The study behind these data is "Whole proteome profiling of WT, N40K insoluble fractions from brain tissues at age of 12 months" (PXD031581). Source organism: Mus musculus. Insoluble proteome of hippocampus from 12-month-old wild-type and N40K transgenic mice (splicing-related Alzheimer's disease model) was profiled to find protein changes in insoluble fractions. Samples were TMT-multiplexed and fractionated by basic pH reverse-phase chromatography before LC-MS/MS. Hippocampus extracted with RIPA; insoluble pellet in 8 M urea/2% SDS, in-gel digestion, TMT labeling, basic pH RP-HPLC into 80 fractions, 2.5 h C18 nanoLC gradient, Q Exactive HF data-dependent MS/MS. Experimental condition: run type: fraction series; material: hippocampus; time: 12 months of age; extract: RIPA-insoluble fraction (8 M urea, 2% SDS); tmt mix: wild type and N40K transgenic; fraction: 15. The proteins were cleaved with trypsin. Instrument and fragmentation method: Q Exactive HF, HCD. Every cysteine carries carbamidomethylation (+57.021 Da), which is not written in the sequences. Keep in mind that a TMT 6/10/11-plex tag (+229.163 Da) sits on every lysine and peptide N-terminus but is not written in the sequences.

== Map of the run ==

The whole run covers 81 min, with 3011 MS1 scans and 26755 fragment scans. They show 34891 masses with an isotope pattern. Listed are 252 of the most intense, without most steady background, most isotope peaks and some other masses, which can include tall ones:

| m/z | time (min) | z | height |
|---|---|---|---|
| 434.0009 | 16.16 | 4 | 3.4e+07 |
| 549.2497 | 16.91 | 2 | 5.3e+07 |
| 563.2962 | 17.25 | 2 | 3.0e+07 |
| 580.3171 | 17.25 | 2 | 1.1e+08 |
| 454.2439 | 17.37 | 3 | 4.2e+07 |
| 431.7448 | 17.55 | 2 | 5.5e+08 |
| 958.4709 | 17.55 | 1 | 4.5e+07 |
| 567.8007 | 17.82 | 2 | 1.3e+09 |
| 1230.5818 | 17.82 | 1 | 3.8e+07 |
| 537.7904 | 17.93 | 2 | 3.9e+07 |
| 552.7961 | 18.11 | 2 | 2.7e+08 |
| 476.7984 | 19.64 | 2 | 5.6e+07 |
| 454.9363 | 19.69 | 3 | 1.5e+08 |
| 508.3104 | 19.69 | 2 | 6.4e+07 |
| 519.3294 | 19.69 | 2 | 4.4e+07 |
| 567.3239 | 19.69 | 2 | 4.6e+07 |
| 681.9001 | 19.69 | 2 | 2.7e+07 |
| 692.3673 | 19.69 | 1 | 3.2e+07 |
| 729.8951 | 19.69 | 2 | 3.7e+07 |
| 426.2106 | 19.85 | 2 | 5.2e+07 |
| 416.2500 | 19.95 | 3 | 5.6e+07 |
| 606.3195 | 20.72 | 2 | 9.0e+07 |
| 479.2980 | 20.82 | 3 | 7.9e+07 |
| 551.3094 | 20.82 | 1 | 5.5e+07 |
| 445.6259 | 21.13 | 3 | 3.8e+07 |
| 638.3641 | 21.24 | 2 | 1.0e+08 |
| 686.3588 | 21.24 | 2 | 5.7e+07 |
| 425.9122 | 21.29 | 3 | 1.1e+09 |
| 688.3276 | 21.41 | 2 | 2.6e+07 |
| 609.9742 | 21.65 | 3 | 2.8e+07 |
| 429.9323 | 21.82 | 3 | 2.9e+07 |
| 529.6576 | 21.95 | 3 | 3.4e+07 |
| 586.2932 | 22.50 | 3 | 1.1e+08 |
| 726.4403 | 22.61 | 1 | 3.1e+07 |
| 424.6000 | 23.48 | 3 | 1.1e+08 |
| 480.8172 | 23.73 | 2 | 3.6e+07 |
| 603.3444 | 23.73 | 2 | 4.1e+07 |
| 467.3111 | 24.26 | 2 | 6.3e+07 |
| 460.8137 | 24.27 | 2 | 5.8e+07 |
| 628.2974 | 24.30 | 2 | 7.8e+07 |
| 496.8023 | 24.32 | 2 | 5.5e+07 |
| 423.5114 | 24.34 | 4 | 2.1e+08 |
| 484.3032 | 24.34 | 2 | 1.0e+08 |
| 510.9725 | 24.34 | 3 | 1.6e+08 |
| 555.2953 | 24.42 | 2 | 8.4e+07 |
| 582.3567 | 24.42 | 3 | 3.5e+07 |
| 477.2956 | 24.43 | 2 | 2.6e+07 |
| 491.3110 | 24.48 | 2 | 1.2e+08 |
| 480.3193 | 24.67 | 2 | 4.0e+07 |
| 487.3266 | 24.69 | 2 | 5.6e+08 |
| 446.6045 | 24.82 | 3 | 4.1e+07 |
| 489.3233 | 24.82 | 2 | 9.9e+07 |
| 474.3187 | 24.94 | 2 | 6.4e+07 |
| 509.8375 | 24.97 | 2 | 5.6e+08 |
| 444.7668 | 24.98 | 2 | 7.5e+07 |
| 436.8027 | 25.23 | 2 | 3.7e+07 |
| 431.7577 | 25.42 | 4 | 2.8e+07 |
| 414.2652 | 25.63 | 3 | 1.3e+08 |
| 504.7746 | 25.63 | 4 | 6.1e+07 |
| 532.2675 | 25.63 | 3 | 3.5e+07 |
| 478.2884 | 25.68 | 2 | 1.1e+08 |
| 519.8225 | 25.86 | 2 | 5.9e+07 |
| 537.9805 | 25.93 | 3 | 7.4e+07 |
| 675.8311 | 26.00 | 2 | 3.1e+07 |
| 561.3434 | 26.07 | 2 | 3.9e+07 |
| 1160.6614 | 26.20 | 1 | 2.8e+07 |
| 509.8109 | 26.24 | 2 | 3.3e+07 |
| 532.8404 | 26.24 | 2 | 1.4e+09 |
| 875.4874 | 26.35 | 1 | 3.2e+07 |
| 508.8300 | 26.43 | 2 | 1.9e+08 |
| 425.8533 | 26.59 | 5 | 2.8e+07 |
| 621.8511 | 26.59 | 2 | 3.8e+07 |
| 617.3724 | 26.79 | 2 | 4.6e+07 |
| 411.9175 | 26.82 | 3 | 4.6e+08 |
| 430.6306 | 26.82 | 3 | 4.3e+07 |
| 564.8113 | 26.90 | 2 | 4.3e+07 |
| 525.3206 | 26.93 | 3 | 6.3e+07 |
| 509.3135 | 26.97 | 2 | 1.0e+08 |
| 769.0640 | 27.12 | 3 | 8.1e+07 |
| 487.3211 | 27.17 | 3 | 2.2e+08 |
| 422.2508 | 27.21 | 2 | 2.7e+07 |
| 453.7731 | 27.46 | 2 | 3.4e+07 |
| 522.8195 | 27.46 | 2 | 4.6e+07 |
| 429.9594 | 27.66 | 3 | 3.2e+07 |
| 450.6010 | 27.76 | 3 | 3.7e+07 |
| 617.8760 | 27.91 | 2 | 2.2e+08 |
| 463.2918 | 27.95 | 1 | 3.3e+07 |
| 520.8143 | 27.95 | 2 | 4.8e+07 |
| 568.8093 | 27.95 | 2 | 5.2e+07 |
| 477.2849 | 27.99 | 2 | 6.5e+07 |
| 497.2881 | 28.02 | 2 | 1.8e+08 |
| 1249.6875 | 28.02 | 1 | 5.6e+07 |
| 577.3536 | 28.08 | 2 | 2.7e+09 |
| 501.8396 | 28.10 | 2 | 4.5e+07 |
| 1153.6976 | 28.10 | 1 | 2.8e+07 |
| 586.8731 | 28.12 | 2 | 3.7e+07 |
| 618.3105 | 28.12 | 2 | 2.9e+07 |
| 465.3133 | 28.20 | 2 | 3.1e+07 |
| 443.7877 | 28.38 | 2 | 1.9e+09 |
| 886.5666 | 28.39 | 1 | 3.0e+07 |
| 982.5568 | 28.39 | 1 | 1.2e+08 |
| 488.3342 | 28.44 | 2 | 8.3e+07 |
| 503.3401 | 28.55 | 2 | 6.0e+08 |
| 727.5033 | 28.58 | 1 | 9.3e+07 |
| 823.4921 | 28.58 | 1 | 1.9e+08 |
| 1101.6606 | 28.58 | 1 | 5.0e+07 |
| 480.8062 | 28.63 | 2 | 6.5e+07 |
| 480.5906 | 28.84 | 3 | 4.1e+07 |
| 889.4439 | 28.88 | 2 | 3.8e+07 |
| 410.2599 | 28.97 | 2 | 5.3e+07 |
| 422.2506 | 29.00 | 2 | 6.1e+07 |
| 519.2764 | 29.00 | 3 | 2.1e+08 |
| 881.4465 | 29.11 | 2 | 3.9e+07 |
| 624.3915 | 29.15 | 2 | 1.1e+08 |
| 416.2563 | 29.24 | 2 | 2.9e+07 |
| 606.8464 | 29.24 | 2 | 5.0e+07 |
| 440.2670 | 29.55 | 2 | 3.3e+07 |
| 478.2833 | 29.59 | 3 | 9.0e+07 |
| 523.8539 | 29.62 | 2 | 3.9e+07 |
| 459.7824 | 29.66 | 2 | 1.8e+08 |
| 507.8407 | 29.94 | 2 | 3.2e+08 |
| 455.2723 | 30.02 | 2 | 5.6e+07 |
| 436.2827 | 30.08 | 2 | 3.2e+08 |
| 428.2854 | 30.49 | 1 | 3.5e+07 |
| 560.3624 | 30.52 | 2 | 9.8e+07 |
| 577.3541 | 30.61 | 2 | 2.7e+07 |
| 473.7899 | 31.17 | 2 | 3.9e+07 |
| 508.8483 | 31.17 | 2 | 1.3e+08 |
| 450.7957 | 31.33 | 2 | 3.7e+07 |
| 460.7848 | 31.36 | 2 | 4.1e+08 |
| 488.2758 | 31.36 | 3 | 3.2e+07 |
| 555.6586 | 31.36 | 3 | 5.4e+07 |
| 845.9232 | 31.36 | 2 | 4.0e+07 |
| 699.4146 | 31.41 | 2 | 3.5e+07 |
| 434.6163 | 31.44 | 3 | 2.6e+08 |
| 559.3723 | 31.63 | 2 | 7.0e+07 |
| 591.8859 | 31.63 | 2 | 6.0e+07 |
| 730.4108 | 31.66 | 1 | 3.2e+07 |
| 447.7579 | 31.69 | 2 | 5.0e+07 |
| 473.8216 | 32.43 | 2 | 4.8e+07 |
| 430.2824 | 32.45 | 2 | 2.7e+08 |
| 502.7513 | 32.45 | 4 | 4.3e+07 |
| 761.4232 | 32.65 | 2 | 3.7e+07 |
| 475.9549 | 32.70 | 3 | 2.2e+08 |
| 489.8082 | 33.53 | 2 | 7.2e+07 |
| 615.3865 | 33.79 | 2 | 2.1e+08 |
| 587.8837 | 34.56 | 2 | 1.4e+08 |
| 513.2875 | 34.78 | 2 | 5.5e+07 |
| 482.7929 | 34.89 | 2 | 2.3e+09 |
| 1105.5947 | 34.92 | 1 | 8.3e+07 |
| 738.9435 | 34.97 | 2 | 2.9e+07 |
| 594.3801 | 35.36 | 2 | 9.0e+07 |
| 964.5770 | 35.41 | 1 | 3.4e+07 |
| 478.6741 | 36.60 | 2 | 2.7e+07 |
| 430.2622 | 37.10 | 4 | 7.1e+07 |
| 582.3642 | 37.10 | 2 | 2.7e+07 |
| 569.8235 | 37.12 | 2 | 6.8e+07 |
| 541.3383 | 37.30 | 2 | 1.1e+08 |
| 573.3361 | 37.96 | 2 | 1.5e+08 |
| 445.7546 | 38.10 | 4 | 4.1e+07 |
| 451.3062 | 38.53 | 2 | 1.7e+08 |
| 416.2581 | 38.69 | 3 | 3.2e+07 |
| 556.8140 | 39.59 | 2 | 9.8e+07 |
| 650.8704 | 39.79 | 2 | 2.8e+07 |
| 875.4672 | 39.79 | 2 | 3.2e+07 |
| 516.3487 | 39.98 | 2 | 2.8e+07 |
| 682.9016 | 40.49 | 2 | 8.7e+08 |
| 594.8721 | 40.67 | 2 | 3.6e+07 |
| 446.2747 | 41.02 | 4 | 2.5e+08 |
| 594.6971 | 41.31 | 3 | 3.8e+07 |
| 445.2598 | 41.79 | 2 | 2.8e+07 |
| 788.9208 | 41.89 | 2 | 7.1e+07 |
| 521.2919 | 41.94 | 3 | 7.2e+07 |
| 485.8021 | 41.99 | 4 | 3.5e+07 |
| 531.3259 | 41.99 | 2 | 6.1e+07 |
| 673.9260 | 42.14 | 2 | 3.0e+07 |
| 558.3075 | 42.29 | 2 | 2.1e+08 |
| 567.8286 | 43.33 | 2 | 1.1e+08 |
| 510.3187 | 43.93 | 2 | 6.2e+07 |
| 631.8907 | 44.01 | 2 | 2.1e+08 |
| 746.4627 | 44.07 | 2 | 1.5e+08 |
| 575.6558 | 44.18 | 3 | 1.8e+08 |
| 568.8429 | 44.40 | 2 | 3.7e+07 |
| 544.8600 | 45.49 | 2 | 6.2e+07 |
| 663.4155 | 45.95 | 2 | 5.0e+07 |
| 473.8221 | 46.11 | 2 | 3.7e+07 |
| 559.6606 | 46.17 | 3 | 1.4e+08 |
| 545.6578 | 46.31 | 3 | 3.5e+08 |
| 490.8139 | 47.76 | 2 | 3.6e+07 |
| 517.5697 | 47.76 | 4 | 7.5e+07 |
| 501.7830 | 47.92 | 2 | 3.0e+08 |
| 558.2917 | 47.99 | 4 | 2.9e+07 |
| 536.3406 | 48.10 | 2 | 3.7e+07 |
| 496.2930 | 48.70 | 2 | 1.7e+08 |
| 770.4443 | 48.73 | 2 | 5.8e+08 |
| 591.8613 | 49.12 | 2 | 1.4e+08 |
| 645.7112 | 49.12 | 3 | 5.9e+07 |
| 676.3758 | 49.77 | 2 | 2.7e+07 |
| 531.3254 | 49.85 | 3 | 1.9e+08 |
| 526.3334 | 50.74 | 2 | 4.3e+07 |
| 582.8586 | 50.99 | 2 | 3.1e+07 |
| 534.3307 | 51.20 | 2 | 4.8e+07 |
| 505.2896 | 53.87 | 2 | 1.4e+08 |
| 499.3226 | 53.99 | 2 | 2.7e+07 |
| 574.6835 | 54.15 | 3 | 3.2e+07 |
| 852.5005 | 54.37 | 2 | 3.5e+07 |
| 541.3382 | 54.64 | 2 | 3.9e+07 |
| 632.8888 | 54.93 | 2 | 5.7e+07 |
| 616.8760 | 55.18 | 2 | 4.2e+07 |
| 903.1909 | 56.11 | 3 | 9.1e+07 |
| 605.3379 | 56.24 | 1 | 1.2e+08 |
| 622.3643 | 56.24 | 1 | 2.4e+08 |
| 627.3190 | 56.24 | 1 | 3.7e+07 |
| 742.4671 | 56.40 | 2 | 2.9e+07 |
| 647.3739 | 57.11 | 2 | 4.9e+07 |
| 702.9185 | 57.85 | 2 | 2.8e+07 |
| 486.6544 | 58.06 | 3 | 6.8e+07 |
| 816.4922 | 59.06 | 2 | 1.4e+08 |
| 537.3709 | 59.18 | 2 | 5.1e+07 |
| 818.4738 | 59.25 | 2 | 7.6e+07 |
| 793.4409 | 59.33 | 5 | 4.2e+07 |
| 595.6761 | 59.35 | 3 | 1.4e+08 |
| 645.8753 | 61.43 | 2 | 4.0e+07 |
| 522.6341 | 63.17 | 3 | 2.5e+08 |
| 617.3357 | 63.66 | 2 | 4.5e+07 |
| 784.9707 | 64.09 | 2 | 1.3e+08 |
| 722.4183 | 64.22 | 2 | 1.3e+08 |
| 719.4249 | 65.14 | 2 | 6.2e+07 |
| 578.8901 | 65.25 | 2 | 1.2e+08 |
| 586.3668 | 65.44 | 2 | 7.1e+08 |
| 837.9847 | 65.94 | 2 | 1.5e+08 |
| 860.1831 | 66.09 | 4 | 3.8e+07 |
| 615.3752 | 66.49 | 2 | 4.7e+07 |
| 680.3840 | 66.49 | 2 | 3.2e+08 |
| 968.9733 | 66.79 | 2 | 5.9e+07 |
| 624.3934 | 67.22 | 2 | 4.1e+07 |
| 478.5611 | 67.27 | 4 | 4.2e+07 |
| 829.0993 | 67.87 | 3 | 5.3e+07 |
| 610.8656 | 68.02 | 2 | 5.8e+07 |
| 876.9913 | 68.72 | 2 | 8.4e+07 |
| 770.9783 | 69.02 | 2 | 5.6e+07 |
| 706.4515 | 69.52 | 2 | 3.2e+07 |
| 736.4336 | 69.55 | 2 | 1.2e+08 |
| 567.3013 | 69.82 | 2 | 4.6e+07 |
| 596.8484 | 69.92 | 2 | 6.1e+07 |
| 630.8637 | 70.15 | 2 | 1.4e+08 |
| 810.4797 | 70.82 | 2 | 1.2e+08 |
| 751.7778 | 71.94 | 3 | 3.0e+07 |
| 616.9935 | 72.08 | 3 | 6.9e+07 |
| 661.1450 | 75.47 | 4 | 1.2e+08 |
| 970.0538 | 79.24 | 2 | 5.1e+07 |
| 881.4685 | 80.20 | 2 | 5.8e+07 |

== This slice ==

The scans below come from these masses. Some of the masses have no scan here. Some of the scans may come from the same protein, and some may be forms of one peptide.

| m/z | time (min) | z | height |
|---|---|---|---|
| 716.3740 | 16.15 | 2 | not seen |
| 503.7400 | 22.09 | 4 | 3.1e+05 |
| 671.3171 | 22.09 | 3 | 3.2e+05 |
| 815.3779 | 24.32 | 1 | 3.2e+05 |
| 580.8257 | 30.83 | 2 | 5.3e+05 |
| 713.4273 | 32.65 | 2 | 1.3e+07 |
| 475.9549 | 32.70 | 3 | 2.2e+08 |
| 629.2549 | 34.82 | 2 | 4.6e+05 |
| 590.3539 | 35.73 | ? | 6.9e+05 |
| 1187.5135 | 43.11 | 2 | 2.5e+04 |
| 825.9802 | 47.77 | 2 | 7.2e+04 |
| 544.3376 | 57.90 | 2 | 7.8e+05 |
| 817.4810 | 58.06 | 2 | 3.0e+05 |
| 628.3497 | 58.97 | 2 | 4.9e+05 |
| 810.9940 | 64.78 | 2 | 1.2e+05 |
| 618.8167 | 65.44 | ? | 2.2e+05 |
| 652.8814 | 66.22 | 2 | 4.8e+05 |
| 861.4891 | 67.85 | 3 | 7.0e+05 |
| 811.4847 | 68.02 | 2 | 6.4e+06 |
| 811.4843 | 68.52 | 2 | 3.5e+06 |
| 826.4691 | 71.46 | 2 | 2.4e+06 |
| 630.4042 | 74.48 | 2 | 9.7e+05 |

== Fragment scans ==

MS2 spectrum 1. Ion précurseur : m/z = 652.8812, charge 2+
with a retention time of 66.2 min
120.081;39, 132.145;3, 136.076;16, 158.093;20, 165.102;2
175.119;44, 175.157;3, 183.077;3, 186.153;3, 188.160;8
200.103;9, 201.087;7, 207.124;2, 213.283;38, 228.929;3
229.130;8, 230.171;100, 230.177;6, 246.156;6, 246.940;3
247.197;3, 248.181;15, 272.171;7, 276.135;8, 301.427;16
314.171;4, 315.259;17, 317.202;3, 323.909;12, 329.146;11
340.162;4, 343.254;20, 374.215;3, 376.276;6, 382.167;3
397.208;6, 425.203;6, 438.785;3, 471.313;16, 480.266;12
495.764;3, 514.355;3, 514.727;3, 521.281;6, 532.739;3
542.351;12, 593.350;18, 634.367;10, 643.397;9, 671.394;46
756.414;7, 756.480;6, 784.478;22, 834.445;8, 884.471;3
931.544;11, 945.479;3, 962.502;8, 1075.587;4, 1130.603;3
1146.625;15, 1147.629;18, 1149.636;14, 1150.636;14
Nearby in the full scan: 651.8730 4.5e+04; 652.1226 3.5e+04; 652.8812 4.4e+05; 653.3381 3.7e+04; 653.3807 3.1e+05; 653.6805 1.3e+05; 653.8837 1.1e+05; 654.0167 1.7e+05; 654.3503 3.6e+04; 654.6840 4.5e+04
Peak assignments: 175.12: y1 +R | 246.16: y2 +A | 374.22: y3 +Q | 521.28: y4 +F | 634.37: y5 +I | 834.45: y7 +AE | 962.50: y8 +Q | 343.25: b1 +L | 471.31: b2 +Q | 542.35: b3 +A | 671.39: b4 +E | 784.48: b5 +I | 931.54: b6 +F | 158.09: y1-NH3 | 229.13: y2-NH3 | 945.48: y8-NH3 | 315.26: a1 | 514.36: a3 | 643.40: a4 | 756.48: a5 | 183.08: internal AE-H2O | 200.10: internal QA | 201.09: internal AE | 276.14: internal FQ | 314.17: internal AEI | 329.15: internal QAE | 120.08: imm. F | 230.17: whole tag
Leading candidate: LQAEIFQAR, 99%

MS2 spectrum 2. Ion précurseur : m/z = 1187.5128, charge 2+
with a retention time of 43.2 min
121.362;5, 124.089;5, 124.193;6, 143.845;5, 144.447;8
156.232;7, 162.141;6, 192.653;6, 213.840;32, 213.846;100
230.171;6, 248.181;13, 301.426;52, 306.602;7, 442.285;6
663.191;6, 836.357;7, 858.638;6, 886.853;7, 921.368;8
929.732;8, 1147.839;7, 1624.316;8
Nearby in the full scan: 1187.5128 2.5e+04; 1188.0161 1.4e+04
Peak assignments: no assignments
Leading candidate: none found

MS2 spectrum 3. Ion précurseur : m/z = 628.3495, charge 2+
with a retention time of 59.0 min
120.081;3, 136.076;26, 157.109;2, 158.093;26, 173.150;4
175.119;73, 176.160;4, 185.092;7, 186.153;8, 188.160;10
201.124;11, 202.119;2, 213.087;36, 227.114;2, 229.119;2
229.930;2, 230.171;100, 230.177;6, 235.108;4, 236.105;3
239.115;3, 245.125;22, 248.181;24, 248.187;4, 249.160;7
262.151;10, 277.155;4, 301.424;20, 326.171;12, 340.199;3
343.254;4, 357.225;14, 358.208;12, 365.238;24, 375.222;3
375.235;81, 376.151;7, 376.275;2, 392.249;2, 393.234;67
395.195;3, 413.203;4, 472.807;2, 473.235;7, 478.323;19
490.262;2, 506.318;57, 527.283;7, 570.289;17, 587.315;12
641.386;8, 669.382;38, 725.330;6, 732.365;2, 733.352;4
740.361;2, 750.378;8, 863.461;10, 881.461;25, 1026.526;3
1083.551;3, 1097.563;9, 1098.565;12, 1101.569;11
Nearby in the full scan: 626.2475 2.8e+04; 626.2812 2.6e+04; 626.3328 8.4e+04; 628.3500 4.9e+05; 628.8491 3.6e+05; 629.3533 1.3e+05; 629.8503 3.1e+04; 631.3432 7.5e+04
Peak assignments: 175.12: y1 +R | 262.15: y2 +S | 375.24: y3 +I | 490.26: y4 +D | 587.32: y5 +P | 750.38: y6 +Y | 863.46: y7 +L | 393.23: b1 +Y | 506.32: b2 +L | 669.38: b3 +Y | 881.46: b5 +PD | 157.11: y1-H2O | 158.09: y1-NH3 | 245.13: y2-NH3 | 357.23: y3-H2O | 358.21: y3-NH3 | 473.24: y4-NH3 | 570.29: y5-NH3 | 732.37: y6-H2O | 733.35: y6-NH3 | 365.24: a1 | 478.32: a2 | 641.39: a3 | 185.09: internal PD-CO | 201.12: internal IS | 213.09: internal PD | 229.12: internal DI | 249.16: internal LY-CO | 277.16: internal LY | 326.17: internal PDI | 376.15: internal YPD | 413.20: internal PDIS | 136.08: imm. Y | 230.17: whole tag
Leading candidate: YLYPDISR, 50% or YLYPDLSR, 50%

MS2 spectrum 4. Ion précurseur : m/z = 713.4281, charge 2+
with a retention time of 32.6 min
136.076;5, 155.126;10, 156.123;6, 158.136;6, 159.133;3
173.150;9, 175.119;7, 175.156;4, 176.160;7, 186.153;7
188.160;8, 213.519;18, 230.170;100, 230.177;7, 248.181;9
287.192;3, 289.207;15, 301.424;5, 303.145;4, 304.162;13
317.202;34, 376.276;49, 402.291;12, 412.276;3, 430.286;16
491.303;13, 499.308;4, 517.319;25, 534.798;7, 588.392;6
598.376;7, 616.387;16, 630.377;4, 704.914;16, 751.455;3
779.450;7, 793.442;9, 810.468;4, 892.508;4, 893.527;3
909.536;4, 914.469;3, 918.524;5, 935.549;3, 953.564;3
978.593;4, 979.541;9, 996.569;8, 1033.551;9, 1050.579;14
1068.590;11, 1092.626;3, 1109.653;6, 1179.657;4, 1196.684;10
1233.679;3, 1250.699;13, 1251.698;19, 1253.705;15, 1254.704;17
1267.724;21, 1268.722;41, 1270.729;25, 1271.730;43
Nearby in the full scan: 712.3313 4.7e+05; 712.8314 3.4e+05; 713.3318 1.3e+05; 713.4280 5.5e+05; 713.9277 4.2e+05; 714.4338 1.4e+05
Peak assignments: 376.28: y1 +K | 491.30: y2 +D | 810.47: y4 +YR | 909.54: y5 +V | 996.57: y6 +S | 1109.65: y7 +I | 317.20: b1 +S | 430.29: b2 +I | 517.32: b3 +S | 616.39: b4 +V | 779.45: b5 +Y | 935.55: b6 +R | 1050.58: b7 +D | 630.38: y3-NH3 | 793.44: y4-NH3 | 892.51: y5-NH3 | 979.54: y6-NH3 | 1092.63: y7-NH3 | 412.28: b2-H2O | 499.31: b3-H2O | 598.38: b4-H2O | 918.52: b6-NH3 | 1033.55: b7-NH3 | 289.21: a1 | 402.29: a2 | 588.39: a4 | 751.46: a5 | 704.91: p-NH3++ | 136.08: imm. Y | 230.17: whole tag
Leading candidate: SISVYRDK, 99%

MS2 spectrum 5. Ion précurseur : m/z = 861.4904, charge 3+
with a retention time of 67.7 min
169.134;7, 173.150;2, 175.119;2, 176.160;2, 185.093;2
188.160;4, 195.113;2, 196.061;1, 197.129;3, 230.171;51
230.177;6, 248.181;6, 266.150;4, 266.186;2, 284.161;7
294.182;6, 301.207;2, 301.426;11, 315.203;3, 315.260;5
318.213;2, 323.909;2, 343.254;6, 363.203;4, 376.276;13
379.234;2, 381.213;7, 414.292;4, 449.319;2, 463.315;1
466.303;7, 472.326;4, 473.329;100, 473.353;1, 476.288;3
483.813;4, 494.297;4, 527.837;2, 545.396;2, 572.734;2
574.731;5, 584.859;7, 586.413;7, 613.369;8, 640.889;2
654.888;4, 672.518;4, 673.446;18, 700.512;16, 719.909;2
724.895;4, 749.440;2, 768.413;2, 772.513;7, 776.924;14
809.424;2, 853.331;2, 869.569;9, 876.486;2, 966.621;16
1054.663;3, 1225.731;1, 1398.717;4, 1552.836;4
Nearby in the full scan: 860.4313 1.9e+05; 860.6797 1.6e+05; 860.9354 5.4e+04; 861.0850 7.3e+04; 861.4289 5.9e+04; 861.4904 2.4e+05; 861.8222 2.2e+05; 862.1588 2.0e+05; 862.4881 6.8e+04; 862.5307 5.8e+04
Peak assignments: 376.28: y1 +K | 473.33: y2 +P | 586.41: y3 +L | 673.45: y4 +S | 772.51: y5 +V | 869.57: y6 +P | 966.62: y7 +P | 483.81: y7++ | 343.25: b1 +L | 700.51: b2 +K | 463.32: b4++ +PQ | 1054.66: b5 +E | 527.84: b5++ | 584.86: b6++ +N | 1225.73: b7 +G | 613.37: b7++ | 1552.84: b10-CH4SO | 315.26: a1 | 672.52: a2 | 169.13: internal PV-CO | 195.11: internal PP | 197.13: internal PV | 266.15: internal PVS-H2O | 284.16: internal PVS | 294.18: internal PPV | 381.21: internal PPVS | 494.30: internal PPVSL | 230.17: whole tag
Leading candidate: LKPQENGM[+15.9949]EDPPVSLPK, 99%

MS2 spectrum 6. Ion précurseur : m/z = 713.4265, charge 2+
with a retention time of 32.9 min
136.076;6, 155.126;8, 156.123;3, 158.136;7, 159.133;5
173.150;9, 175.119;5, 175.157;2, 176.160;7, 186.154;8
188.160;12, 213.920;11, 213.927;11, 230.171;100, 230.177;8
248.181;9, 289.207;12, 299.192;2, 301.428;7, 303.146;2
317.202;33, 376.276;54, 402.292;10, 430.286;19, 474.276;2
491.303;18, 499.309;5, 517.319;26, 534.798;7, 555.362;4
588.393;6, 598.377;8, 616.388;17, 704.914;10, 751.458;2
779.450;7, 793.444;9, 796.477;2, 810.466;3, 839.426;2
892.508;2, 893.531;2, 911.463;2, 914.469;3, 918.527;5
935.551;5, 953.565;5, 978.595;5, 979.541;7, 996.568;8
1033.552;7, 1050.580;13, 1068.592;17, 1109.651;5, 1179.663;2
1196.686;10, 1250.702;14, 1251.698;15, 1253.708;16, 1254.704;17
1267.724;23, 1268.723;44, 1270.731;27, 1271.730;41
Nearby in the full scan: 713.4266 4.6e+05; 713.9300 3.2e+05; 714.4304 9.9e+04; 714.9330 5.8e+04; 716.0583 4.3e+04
Same precursor as scan 4 and at about the same time. Recurring here: scan 4's b5, b6, b7, y1, y2, y4, y6 and y7.
Peak assignments: 376.28: y1 +K | 491.30: y2 +D | 810.47: y4 +YR | 996.57: y6 +SV | 1109.65: y7 +I | 317.20: b1 +S | 430.29: b2 +I | 517.32: b3 +S | 616.39: b4 +V | 779.45: b5 +Y | 935.55: b6 +R | 1050.58: b7 +D | 474.28: y2-NH3 | 793.44: y4-NH3 | 892.51: y5-NH3 | 979.54: y6-NH3 | 499.31: b3-H2O | 598.38: b4-H2O | 918.53: b6-NH3 | 1033.55: b7-NH3 | 289.21: a1 | 402.29: a2 | 588.39: a4 | 751.46: a5 | 704.91: p-NH3++ | 136.08: imm. Y | 230.17: whole tag
Leading candidate: SISVYRDK, 99%

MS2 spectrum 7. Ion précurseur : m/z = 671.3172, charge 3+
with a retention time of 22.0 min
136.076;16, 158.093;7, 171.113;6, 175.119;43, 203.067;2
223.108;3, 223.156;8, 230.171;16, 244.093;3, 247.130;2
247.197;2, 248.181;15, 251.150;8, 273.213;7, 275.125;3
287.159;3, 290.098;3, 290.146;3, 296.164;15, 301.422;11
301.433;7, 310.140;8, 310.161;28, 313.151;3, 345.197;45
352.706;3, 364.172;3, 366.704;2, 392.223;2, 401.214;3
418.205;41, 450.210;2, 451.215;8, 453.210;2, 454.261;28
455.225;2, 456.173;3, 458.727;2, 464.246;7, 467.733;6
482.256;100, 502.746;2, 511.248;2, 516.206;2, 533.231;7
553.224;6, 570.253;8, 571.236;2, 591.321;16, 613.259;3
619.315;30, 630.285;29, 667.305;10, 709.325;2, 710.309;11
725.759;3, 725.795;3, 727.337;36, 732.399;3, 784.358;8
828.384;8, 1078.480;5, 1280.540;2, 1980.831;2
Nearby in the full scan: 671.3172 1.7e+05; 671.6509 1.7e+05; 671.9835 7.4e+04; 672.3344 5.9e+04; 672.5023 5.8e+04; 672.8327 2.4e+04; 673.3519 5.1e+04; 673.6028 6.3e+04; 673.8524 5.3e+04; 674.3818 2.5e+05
Peak assignments: 175.12: y1 +R | 290.15: y2 +D | 418.21: y3 +Q | 533.23: y4 +D | 630.29: y5 +P | 727.34: y6 +P | 364.17: y6++ | 828.38: y7 +T | 1078.48: y9 +SY | 1280.54: y11 +SD | 345.20: b1 +D | 482.26: b2 +H | 619.32: b3 +H | 310.16: b3++ | 732.40: b4 +L | 366.70: b4++ | 467.73: b6++ +SD | 511.25: b7++ +S | 158.09: y1-NH3 | 516.21: y4-NH3 | 613.26: y5-NH3 | 709.33: y6-H2O | 710.31: y6-NH3 | 464.25: b2-H2O | 401.21: b5-H2O++ | 458.73: b6-H2O++ | 454.26: a2 | 591.32: a3 | 203.07: internal SD | 223.16: internal HL-CO | 244.09: internal DQ | 247.13: internal HH-CO | 251.15: internal HL | 275.13: internal HH | 290.10: internal SDS | 310.14: internal PPD | 453.21: internal HLSD | 456.17: internal PDQD | 553.22: internal PPDQD | 136.08: imm. Y | 230.17: whole tag
Leading candidate: DHHLSDSYTPPDQDR, 99%

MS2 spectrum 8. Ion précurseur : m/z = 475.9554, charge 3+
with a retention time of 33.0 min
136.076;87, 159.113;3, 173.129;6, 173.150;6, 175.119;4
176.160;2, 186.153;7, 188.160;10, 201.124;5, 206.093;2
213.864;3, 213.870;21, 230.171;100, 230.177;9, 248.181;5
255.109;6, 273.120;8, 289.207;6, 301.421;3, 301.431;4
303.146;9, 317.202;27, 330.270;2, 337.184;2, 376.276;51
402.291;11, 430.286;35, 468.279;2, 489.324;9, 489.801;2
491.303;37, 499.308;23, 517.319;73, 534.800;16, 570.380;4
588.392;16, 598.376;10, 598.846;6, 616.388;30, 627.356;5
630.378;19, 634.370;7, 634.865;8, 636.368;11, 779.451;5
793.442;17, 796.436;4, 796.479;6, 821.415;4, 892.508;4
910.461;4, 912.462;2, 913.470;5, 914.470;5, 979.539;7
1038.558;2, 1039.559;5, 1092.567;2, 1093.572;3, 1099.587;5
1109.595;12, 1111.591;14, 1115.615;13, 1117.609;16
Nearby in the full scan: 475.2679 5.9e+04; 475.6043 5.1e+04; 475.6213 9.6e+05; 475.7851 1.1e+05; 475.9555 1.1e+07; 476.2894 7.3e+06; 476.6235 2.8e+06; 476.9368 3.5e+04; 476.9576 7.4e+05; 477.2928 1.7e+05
Same neutral mass as scan 4, in a different charge state and at about the same time. Shared peaks include scan 4's b1, b2, b3, b4, b5, y1 and y2.
Peak assignments: 376.28: y1 +K | 491.30: y2 +D | 317.20: b1 +S | 430.29: b2 +I | 517.32: b3 +S | 616.39: b4 +V | 779.45: b5 +Y | 468.28: b6++ +R | 630.38: y3-NH3 | 793.44: y4-NH3 | 892.51: y5-NH3 | 979.54: y6-NH3 | 499.31: b3-H2O | 598.38: b4-H2O | 289.21: a1 | 402.29: a2 | 489.32: a3 | 588.39: a4 | 173.13: internal IS-CO | 201.12: internal IS | 136.08: imm. Y | 230.17: whole tag
Leading candidate: SISVYRDK, 99%

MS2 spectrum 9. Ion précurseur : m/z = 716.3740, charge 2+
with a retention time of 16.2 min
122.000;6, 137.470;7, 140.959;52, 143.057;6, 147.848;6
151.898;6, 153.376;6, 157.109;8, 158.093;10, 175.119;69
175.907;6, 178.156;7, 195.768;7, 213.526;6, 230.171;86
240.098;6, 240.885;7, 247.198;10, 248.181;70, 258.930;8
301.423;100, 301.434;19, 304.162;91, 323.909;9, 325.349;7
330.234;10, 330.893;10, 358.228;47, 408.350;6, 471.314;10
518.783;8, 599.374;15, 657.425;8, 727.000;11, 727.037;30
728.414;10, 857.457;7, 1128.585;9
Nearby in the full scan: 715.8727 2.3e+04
Peak assignments: 175.12: y1 +R | 304.16: y2 +E | 358.23: b1 +Q | 471.31: b2 +I | 599.37: b3 +Q | 728.41: b4 +E | 857.46: b5 +E | 1128.59: b7 +RD | 157.11: y1-H2O | 158.09: y1-NH3 | 330.23: a1 | 230.17: whole tag
Leading candidate: QIQEERDER, 99%

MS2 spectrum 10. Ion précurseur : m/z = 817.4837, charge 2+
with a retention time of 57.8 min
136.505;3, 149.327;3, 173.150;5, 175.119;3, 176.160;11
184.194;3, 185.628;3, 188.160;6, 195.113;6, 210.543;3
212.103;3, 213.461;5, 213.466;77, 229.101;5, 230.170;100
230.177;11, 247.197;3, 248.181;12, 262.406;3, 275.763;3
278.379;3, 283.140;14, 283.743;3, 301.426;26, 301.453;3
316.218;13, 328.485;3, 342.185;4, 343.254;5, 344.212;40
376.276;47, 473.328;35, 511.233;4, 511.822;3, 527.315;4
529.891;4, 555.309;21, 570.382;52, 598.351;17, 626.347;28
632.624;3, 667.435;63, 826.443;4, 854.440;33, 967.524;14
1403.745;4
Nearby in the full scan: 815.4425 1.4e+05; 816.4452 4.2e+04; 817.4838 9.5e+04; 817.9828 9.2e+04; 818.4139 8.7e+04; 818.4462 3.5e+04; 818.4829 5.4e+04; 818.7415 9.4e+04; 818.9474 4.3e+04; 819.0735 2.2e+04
Peak assignments: 376.28: y1 +K | 473.33: y2 +P | 570.38: y3 +P | 667.44: y4 +P | 344.21: b1 +N | 555.31: b3 +PN | 626.35: b4 +A | 854.44: b6 +PM | 967.52: b7 +L | 316.22: a1 | 527.32: a3 | 598.35: a4 | 826.44: a6 | 195.11: internal PP | 212.10: internal PN | 229.10: internal PM | 283.14: internal PNA | 342.19: internal PML | 511.23: internal PNAPM | 230.17: whole tag
Leading candidate: NPNAPMLPPPK, 99%

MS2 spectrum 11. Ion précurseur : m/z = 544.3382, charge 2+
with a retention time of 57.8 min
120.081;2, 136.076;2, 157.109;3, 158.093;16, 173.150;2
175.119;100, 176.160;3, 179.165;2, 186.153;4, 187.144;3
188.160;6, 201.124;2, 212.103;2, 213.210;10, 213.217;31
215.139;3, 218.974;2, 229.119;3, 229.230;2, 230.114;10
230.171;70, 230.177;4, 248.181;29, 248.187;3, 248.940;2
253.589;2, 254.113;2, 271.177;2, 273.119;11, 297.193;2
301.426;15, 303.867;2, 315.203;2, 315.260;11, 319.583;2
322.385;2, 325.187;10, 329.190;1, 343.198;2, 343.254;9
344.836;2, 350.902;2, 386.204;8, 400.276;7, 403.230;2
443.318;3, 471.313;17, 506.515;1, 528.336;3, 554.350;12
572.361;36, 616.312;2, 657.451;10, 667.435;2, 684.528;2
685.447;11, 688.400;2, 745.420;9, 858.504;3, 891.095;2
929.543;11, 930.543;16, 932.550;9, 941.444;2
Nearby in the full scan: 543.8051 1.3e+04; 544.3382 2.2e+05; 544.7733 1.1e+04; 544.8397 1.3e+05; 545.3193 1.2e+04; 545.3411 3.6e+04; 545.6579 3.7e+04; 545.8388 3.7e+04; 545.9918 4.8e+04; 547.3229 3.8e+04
Peak assignments: 175.12: y1 +R | 403.23: y3 +LD | 688.40: y6 +ATI | 745.42: y7 +G | 343.25: b1 +L | 400.28: b2 +G | 471.31: b3 +A | 572.36: b4 +T | 685.45: b5 +I | 157.11: y1-H2O | 158.09: y1-NH3 | 273.12: y2-NH3 | 386.20: y3-NH3 | 554.35: b4-H2O | 667.44: b5-H2O | 315.26: a1 | 443.32: a3 | 657.45: a5 | 187.14: internal TI-CO | 201.12: internal LD-CO | 212.10: internal GAT-H2O | 215.14: internal TI | 229.12: internal LD | 230.11: internal GAT | 343.20: internal GATI | 230.17: whole tag
Leading candidate: LGATILDR, 98%

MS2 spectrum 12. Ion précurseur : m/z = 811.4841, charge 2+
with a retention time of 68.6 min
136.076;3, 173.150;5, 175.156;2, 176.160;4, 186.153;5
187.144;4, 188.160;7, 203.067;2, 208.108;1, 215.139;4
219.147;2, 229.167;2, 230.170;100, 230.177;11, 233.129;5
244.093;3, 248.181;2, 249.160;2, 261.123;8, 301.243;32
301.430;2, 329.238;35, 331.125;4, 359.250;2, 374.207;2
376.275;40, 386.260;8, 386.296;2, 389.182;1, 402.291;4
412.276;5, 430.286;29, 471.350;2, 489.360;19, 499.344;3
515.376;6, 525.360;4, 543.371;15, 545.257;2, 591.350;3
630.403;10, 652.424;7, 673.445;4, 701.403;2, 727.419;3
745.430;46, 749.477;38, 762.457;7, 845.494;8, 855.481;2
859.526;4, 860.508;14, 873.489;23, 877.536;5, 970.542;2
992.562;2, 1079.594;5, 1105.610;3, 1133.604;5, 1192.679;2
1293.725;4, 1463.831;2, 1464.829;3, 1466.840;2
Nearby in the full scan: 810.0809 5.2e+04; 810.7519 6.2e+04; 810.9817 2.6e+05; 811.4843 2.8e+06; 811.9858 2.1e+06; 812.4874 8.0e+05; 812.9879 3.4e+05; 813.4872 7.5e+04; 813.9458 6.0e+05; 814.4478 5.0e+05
Peak assignments: 376.28: y1 +K | 489.36: y2 +I | 652.42: y3 +Y | 749.48: y4 +P | 877.54: y5 +Q | 992.56: y6 +N[+0.9840] | 1079.59: y7 +S | 1192.68: y8 +L | 1293.73: y9 +T | 329.24: b1 +V | 430.29: b2 +T | 543.37: b3 +L | 630.40: b4 +S | 745.43: b5 +N[+0.9840] | 873.49: b6 +Q | 970.54: b7 +P | 1133.60: b8 +Y | 359.25: y1-NH3 | 471.35: y2-H2O | 860.51: y5-NH3 | 412.28: b2-H2O | 525.36: b3-H2O | 727.42: b5-H2O | 855.48: b6-H2O | 301.24: a1 | 402.29: a2 | 515.38: a3 | 845.49: a6 | 1105.61: a8 | 187.14: internal TL-CO | 203.07: internal SN[+0.9840] | 215.14: internal TL | 233.13: internal PY-CO | 244.09: internal N[+0.9840]Q | 261.12: internal PY | 331.13: internal SN[+0.9840]Q | 374.21: internal PYI | 389.18: internal QPY | 136.08: imm. Y | 230.17: whole tag
Leading candidate: VTLSN[+0.9840]QPYIK, 99%

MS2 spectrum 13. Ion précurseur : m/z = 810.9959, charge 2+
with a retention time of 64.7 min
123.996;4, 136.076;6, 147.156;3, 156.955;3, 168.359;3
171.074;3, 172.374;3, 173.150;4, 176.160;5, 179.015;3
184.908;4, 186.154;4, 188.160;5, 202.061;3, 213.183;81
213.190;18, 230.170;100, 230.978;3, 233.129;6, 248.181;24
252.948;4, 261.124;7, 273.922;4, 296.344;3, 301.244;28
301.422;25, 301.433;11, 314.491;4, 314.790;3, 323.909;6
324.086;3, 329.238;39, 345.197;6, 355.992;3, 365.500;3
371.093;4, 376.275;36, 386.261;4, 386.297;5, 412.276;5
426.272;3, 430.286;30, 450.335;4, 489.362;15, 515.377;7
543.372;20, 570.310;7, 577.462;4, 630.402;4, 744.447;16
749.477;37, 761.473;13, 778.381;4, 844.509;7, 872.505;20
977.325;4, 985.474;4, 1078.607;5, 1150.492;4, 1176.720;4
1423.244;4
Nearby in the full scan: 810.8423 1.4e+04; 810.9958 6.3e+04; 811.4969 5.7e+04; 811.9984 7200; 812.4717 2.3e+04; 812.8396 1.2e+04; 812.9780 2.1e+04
Compared with scan 12, this peptide measures about 0.98 Da lighter. The peaks in common include that scan's b1, b2, b3, b4, y1, y2 and y4. Moved by the same mass: that scan's b5 to 744.45, b6 to 872.51, y7 to 1078.61.
Peak assignments: 376.28: y1 +K | 489.36: y2 +I | 749.48: y4 +PY | 1078.61: y7 +SNQ | 329.24: b1 +V | 430.29: b2 +T | 543.37: b3 +L | 630.40: b4 +S | 744.45: b5 +N | 872.51: b6 +Q | 412.28: b2-H2O | 301.24: a1 | 515.38: a3 | 844.51: a6 | 136.08: imm. Y | 230.17: whole tag
Leading candidate: VTLSNQPYIK, 99%

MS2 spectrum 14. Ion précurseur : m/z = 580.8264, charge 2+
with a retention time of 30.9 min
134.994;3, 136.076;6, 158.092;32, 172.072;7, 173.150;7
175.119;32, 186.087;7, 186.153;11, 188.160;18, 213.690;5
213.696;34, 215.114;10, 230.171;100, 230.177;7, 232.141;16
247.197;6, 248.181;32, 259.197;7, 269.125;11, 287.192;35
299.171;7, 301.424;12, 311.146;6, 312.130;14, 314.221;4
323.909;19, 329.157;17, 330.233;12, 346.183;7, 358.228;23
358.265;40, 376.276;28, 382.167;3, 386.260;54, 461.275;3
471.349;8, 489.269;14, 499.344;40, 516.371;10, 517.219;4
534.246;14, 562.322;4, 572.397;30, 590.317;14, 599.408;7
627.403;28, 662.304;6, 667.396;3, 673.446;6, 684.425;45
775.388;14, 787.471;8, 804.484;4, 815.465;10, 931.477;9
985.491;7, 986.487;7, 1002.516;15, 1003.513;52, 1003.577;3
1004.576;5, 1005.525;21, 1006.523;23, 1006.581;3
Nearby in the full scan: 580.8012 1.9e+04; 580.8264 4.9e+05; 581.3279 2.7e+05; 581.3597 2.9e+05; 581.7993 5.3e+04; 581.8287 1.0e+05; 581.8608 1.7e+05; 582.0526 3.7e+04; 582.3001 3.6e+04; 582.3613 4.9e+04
Peak assignments: 175.12: y1 +R | 232.14: y2 +G | 346.18: y3 +N | 534.25: y5 +GM | 662.30: y6 +Q | 775.39: y7 +L | 287.19: b1 +G | 386.26: b2 +V | 499.34: b3 +L | 627.40: b4 +Q | 684.43: b5 +G | 815.47: b6 +M | 158.09: y1-NH3 | 215.11: y2-NH3 | 329.16: y3-NH3 | 517.22: y5-NH3 | 667.40: b5-NH3 | 259.20: a1 | 358.27: a2 | 471.35: a3 | 599.41: a4 | 787.47: a6 | 172.07: internal NG | 186.09: internal QG | 299.17: internal LQG | 230.17: whole tag
Leading candidate: GVLQGMNGR, 99%

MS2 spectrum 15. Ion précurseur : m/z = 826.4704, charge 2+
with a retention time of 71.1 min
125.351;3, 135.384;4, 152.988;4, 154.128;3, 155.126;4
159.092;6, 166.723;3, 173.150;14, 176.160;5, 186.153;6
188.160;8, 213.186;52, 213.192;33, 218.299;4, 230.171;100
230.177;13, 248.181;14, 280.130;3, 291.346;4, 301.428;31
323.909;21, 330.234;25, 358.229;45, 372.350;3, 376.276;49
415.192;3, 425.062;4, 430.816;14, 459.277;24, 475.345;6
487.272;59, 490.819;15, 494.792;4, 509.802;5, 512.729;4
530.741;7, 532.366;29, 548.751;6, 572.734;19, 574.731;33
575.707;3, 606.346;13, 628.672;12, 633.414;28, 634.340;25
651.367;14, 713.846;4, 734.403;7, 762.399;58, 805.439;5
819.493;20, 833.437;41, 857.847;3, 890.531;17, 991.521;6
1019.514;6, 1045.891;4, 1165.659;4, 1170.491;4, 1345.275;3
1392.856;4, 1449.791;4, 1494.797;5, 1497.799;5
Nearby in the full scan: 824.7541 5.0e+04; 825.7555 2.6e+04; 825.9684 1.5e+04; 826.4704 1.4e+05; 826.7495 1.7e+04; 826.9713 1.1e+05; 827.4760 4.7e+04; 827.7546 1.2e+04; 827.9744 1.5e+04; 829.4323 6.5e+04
Peak assignments: 376.28: y1 +K | 475.35: y2 +V | 532.37: y3 +G | 633.41: y4 +T | 819.49: y5 +W | 890.53: y6 +A | 509.80: y7++ +Q | 1165.66: y8 +F | 358.23: b1 +Q | 487.27: b2 +E | 634.34: b3 +F | 762.40: b4 +Q | 833.44: b5 +A | 1019.51: b6 +W | 330.23: a1 | 459.28: a2 | 606.35: a3 | 734.40: a4 | 805.44: a5 | 991.52: a6 | 159.09: imm. W | 230.17: whole tag
Leading candidate: QEFQAWTGVK, 99%

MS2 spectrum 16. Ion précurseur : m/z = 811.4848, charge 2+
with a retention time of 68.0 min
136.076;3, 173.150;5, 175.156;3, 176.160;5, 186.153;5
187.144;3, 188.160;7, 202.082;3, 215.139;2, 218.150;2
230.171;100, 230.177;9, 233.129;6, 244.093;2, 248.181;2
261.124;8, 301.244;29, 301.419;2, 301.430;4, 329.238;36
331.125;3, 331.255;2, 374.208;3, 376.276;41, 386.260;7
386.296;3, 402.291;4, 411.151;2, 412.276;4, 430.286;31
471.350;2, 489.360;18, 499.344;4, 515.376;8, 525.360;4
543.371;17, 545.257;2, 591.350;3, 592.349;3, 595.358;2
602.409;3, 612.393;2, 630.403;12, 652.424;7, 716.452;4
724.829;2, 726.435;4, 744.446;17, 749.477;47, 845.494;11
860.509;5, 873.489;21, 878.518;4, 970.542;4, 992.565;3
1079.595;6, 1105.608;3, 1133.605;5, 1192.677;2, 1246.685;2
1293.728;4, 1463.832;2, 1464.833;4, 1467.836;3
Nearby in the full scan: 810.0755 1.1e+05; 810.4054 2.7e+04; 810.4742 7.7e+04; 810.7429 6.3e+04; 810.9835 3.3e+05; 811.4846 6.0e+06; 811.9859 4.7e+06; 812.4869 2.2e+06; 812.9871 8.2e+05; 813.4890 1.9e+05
The same precursor as scan 12. A modification may sit on another residue here, which would move the fragments between the two sites. Recurring here: that scan's y1, y2, y3, y4, y6, y7, y8 and y9.
Peak assignments: 376.28: y1 +K | 489.36: y2 +I | 652.42: y3 +Y | 749.48: y4 +P | 878.52: y5 +Q[+0.9840] | 992.57: y6 +N | 1079.60: y7 +S | 1192.68: y8 +L | 1293.73: y9 +T | 329.24: b1 +V | 430.29: b2 +T | 543.37: b3 +L | 630.40: b4 +S | 744.45: b5 +N | 873.49: b6 +Q[+0.9840] | 970.54: b7 +P | 1133.61: b8 +Y | 1246.69: b9 +I | 471.35: y2-H2O | 412.28: b2-H2O | 525.36: b3-H2O | 612.39: b4-H2O | 726.44: b5-H2O | 301.24: a1 | 402.29: a2 | 515.38: a3 | 602.41: a4 | 716.45: a5 | 845.49: a6 | 1105.61: a8 | 187.14: internal TL-CO | 202.08: internal SN | 215.14: internal TL | 233.13: internal PY-CO | 244.09: internal NQ[+0.9840] | 261.12: internal PY | 331.13: internal SNQ[+0.9840] | 374.21: internal PYI | 136.08: imm. Y | 230.17: whole tag
Leading candidate: VTLSNQ[+0.9840]PYIK, 99%

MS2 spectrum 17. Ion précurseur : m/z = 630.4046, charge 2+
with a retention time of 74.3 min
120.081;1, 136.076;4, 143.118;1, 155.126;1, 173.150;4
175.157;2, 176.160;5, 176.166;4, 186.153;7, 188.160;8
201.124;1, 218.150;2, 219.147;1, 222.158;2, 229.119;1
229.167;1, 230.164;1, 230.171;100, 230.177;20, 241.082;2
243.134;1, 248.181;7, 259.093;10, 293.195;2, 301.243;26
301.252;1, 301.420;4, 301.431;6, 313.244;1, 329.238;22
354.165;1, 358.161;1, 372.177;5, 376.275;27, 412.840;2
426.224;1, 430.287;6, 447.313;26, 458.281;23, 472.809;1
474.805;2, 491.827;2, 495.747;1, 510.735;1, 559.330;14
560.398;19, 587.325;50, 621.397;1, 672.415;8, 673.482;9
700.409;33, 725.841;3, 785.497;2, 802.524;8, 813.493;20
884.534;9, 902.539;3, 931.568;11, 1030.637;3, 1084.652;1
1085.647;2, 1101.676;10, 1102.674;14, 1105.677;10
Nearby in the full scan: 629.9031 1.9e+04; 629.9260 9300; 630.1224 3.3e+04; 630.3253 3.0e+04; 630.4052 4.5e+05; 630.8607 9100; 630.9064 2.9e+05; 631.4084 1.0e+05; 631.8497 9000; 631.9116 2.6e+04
Peak assignments: 376.28: y1 +K | 447.31: y2 +A | 560.40: y3 +L | 673.48: y4 +I | 802.52: y5 +E | 931.57: y6 +E | 329.24: b1 +V | 458.28: b2 +E | 587.33: b3 +E | 700.41: b4 +I | 813.49: b5 +L | 884.53: b6 +A | 785.50: y5-NH3 | 301.24: a1 | 430.29: a2 | 559.33: a3 | 672.42: a4 | 621.40: p-H2O++ | 241.08: internal EE-H2O | 243.13: internal EI | 259.09: internal EE | 354.17: internal EEI-H2O | 372.18: internal EEI | 230.17: whole tag
Leading candidate: VEEILAK, 60% or VEELLAK, 40%

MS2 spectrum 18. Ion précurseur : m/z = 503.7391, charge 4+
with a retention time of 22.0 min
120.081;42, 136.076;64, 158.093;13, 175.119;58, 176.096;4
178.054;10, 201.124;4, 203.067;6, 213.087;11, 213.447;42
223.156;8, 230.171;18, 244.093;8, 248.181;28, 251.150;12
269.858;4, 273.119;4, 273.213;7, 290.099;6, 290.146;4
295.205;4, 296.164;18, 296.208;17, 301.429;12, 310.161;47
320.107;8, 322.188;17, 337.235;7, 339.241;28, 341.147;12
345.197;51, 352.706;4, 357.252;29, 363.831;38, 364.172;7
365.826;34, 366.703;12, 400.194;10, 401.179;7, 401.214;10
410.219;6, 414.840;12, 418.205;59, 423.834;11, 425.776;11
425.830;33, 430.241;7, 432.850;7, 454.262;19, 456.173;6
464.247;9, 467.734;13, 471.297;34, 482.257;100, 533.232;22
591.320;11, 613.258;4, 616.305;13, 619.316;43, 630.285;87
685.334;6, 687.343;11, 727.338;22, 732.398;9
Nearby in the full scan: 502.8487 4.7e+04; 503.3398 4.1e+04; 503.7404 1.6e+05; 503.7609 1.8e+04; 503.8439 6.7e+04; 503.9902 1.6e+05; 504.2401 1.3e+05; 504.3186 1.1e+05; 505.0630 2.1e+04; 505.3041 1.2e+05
Same neutral mass as scan 7, in a different charge state and at about the same time. The peaks in common include scan 7's b6++, y1, y2, y3, y4, y5, y6 and y6++.
Peak assignments: 175.12: y1 +R | 290.15: y2 +D | 418.21: y3 +Q | 533.23: y4 +D | 630.29: y5 +P | 727.34: y6 +P | 364.17: y6++ | 345.20: b1 +D | 482.26: b2 +H | 619.32: b3 +H | 310.16: b3++ | 732.40: b4 +L | 366.70: b4++ | 410.22: b5++ +S | 467.73: b6++ +D | 158.09: y1-NH3 | 273.12: y2-NH3 | 400.19: y3-H2O | 401.18: y3-NH3 | 613.26: y5-NH3 | 464.25: b2-H2O | 401.21: b5-H2O++ | 454.26: a2 | 591.32: a3 | 201.12: internal LS | 203.07: internal SD | 213.09: internal PD | 223.16: internal HL-CO | 244.09: internal DQ | 251.15: internal HL | 290.10: internal SDS | 341.15: internal PDQ | 456.17: internal PDQD | 136.08: imm. Y | 230.17: whole tag
Leading candidate: DHHLSDSYTPPDQDR, 99%

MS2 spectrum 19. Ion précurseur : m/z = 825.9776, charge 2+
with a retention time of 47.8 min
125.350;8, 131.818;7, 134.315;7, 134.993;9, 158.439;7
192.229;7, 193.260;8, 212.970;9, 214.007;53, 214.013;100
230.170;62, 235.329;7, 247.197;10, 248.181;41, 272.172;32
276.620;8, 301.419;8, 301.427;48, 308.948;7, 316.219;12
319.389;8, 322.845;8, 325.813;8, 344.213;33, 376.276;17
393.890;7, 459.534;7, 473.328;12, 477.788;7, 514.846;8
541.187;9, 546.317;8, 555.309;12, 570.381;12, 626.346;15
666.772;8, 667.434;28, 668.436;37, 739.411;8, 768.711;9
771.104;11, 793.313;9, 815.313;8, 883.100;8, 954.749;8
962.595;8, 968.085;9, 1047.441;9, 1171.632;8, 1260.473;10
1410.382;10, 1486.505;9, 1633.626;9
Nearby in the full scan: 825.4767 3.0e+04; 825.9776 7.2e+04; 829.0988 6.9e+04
Peak assignments: 376.28: y1 +K | 473.33: y2 +P | 570.38: y3 +P | 667.43: y4 +P | 344.21: b1 +N | 555.31: b3 +PN | 626.35: b4 +A | 316.22: a1 | 230.17: whole tag | 668.44: y4 13C
Leading candidate: NPNAPM[+15.9949]LPPPK picked at isotope +1, 95% or NPNAP[+15.9949]MLPPPK picked at isotope +1, 5%

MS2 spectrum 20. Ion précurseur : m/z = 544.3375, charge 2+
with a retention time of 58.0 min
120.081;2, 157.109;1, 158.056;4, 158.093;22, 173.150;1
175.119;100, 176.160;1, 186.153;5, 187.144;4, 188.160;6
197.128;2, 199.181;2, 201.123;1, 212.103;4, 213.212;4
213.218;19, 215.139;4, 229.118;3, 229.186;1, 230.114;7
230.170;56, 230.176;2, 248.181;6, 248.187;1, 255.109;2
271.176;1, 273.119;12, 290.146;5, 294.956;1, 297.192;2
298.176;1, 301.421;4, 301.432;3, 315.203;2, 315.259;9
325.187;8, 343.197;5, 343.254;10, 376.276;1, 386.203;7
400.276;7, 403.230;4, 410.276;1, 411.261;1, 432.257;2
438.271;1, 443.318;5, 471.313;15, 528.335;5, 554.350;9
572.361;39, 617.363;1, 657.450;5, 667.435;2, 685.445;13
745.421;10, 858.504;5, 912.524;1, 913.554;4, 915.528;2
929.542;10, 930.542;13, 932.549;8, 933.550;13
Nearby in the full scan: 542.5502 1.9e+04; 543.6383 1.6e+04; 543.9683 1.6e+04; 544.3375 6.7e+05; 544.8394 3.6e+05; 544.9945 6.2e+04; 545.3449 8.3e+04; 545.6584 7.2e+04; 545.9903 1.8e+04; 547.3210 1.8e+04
The same precursor as scan 11 and at about the same time. Recurring here: scan 11's b1, b2, b3, b4, b5, y1, y3 and y7.
Peak assignments: 175.12: y1 +R | 290.15: y2 +D | 403.23: y3 +L | 617.36: y5 +TI | 745.42: y7 +GA | 343.25: b1 +L | 400.28: b2 +G | 471.31: b3 +A | 572.36: b4 +T | 685.45: b5 +I | 913.55: b7 +LD | 157.11: y1-H2O | 158.09: y1-NH3 | 273.12: y2-NH3 | 386.20: y3-NH3 | 554.35: b4-H2O | 667.44: b5-H2O | 315.26: a1 | 443.32: a3 | 657.45: a5 | 187.14: internal TI-CO | 197.13: internal TI-H2O | 201.12: internal LD-CO | 212.10: internal GAT-H2O | 215.14: internal TI | 229.12: internal LD | 230.11: internal GAT | 343.20: internal GATI | 230.17: whole tag
Leading candidate: LGATILDR, 99%

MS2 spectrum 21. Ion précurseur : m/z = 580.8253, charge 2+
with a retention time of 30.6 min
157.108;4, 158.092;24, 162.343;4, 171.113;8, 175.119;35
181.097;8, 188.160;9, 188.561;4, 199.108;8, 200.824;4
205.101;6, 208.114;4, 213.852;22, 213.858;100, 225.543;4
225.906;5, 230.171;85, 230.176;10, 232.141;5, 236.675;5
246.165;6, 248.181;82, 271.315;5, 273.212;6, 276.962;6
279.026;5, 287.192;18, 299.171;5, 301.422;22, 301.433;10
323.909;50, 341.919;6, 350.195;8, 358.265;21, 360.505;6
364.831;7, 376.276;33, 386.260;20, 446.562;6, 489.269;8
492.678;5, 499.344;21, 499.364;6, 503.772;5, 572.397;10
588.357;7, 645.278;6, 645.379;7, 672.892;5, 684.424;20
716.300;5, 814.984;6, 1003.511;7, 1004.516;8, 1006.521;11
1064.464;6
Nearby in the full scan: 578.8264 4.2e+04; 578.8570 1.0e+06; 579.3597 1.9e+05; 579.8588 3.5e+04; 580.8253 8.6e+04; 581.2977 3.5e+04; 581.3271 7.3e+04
Same precursor as scan 14 and at about the same time. Recurring here: scan 14's b1, b2, b3, b5, y1 and y2.
Peak assignments: 175.12: y1 +R | 232.14: y2 +G | 287.19: b1 +G | 386.26: b2 +V | 499.34: b3 +L | 684.42: b5 +QG | 157.11: y1-H2O | 158.09: y1-NH3 | 645.28: y6-NH3 | 358.27: a2 | 299.17: internal LQG | 230.17: whole tag
Leading candidate: GVLQGMNGR, 98%

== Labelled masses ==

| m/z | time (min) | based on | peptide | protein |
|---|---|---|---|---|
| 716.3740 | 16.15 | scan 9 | QIQEERDER | U2surp |
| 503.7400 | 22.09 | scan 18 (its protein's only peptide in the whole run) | DHHLSDSYTPPDQDR | Hapln1 (rests on one peptide) |
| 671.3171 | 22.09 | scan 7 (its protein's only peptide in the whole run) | DHHLSDSYTPPDQDR | Hapln1 (rests on one peptide) |
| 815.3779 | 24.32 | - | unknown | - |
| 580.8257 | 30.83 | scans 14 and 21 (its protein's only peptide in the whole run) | GVLQGMNGR | Emilin1 (rests on one peptide) |
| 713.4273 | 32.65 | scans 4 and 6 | SISVYRDK | Thy1 |
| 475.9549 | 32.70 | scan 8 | SISVYRDK | Thy1 |
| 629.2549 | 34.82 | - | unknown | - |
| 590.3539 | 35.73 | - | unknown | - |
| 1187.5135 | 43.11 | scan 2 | unknown | - |
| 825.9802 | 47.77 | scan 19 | NPNAPM[+15.9949]LPPPK picked at isotope +1 (site uncertain) | U2surp |
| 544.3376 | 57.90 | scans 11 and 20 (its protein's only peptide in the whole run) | LGATILDR | Rragb (rests on one peptide) |
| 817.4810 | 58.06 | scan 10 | NPNAPMLPPPK | U2surp |
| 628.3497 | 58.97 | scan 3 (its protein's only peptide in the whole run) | YLYPDISR (I or L uncertain) | Slc6a6 (or a close relative) (rests on one peptide) |
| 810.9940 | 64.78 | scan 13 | VTLSNQPYIK | Thy1 |
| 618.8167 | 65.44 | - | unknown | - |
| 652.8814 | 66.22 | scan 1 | LQAEIFQAR | Apoe |
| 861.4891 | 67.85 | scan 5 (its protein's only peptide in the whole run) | LKPQENGM[+15.9949]EDPPVSLPK | Nop56 (rests on one peptide) |
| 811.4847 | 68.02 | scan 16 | VTLSNQ[+0.9840]PYIK | Thy1 |
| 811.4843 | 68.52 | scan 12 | VTLSN[+0.9840]QPYIK | Thy1 |
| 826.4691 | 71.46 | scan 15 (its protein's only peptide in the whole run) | QEFQAWTGVK | Map6d1 (rests on one peptide) |
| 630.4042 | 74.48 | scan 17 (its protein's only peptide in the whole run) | VEEILAK (I or L uncertain) | Tnks1bp1 (or a close relative) (rests on one peptide) |

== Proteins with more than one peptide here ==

- Scans 4, 6, 8, 12, 13 and 16: 2 peptides of Thy-1 membrane glycoprotein (Thy1, P01831). These scans cover residues 79-88 and 120-127 of its 162 residues.
- Scans 9, 10 and 19: 2 peptides of U2 snRNP-associated SURP motif-containing protein (U2surp, Q6NV83). These scans cover residues 213-221 and 393-403 of its 1029 residues.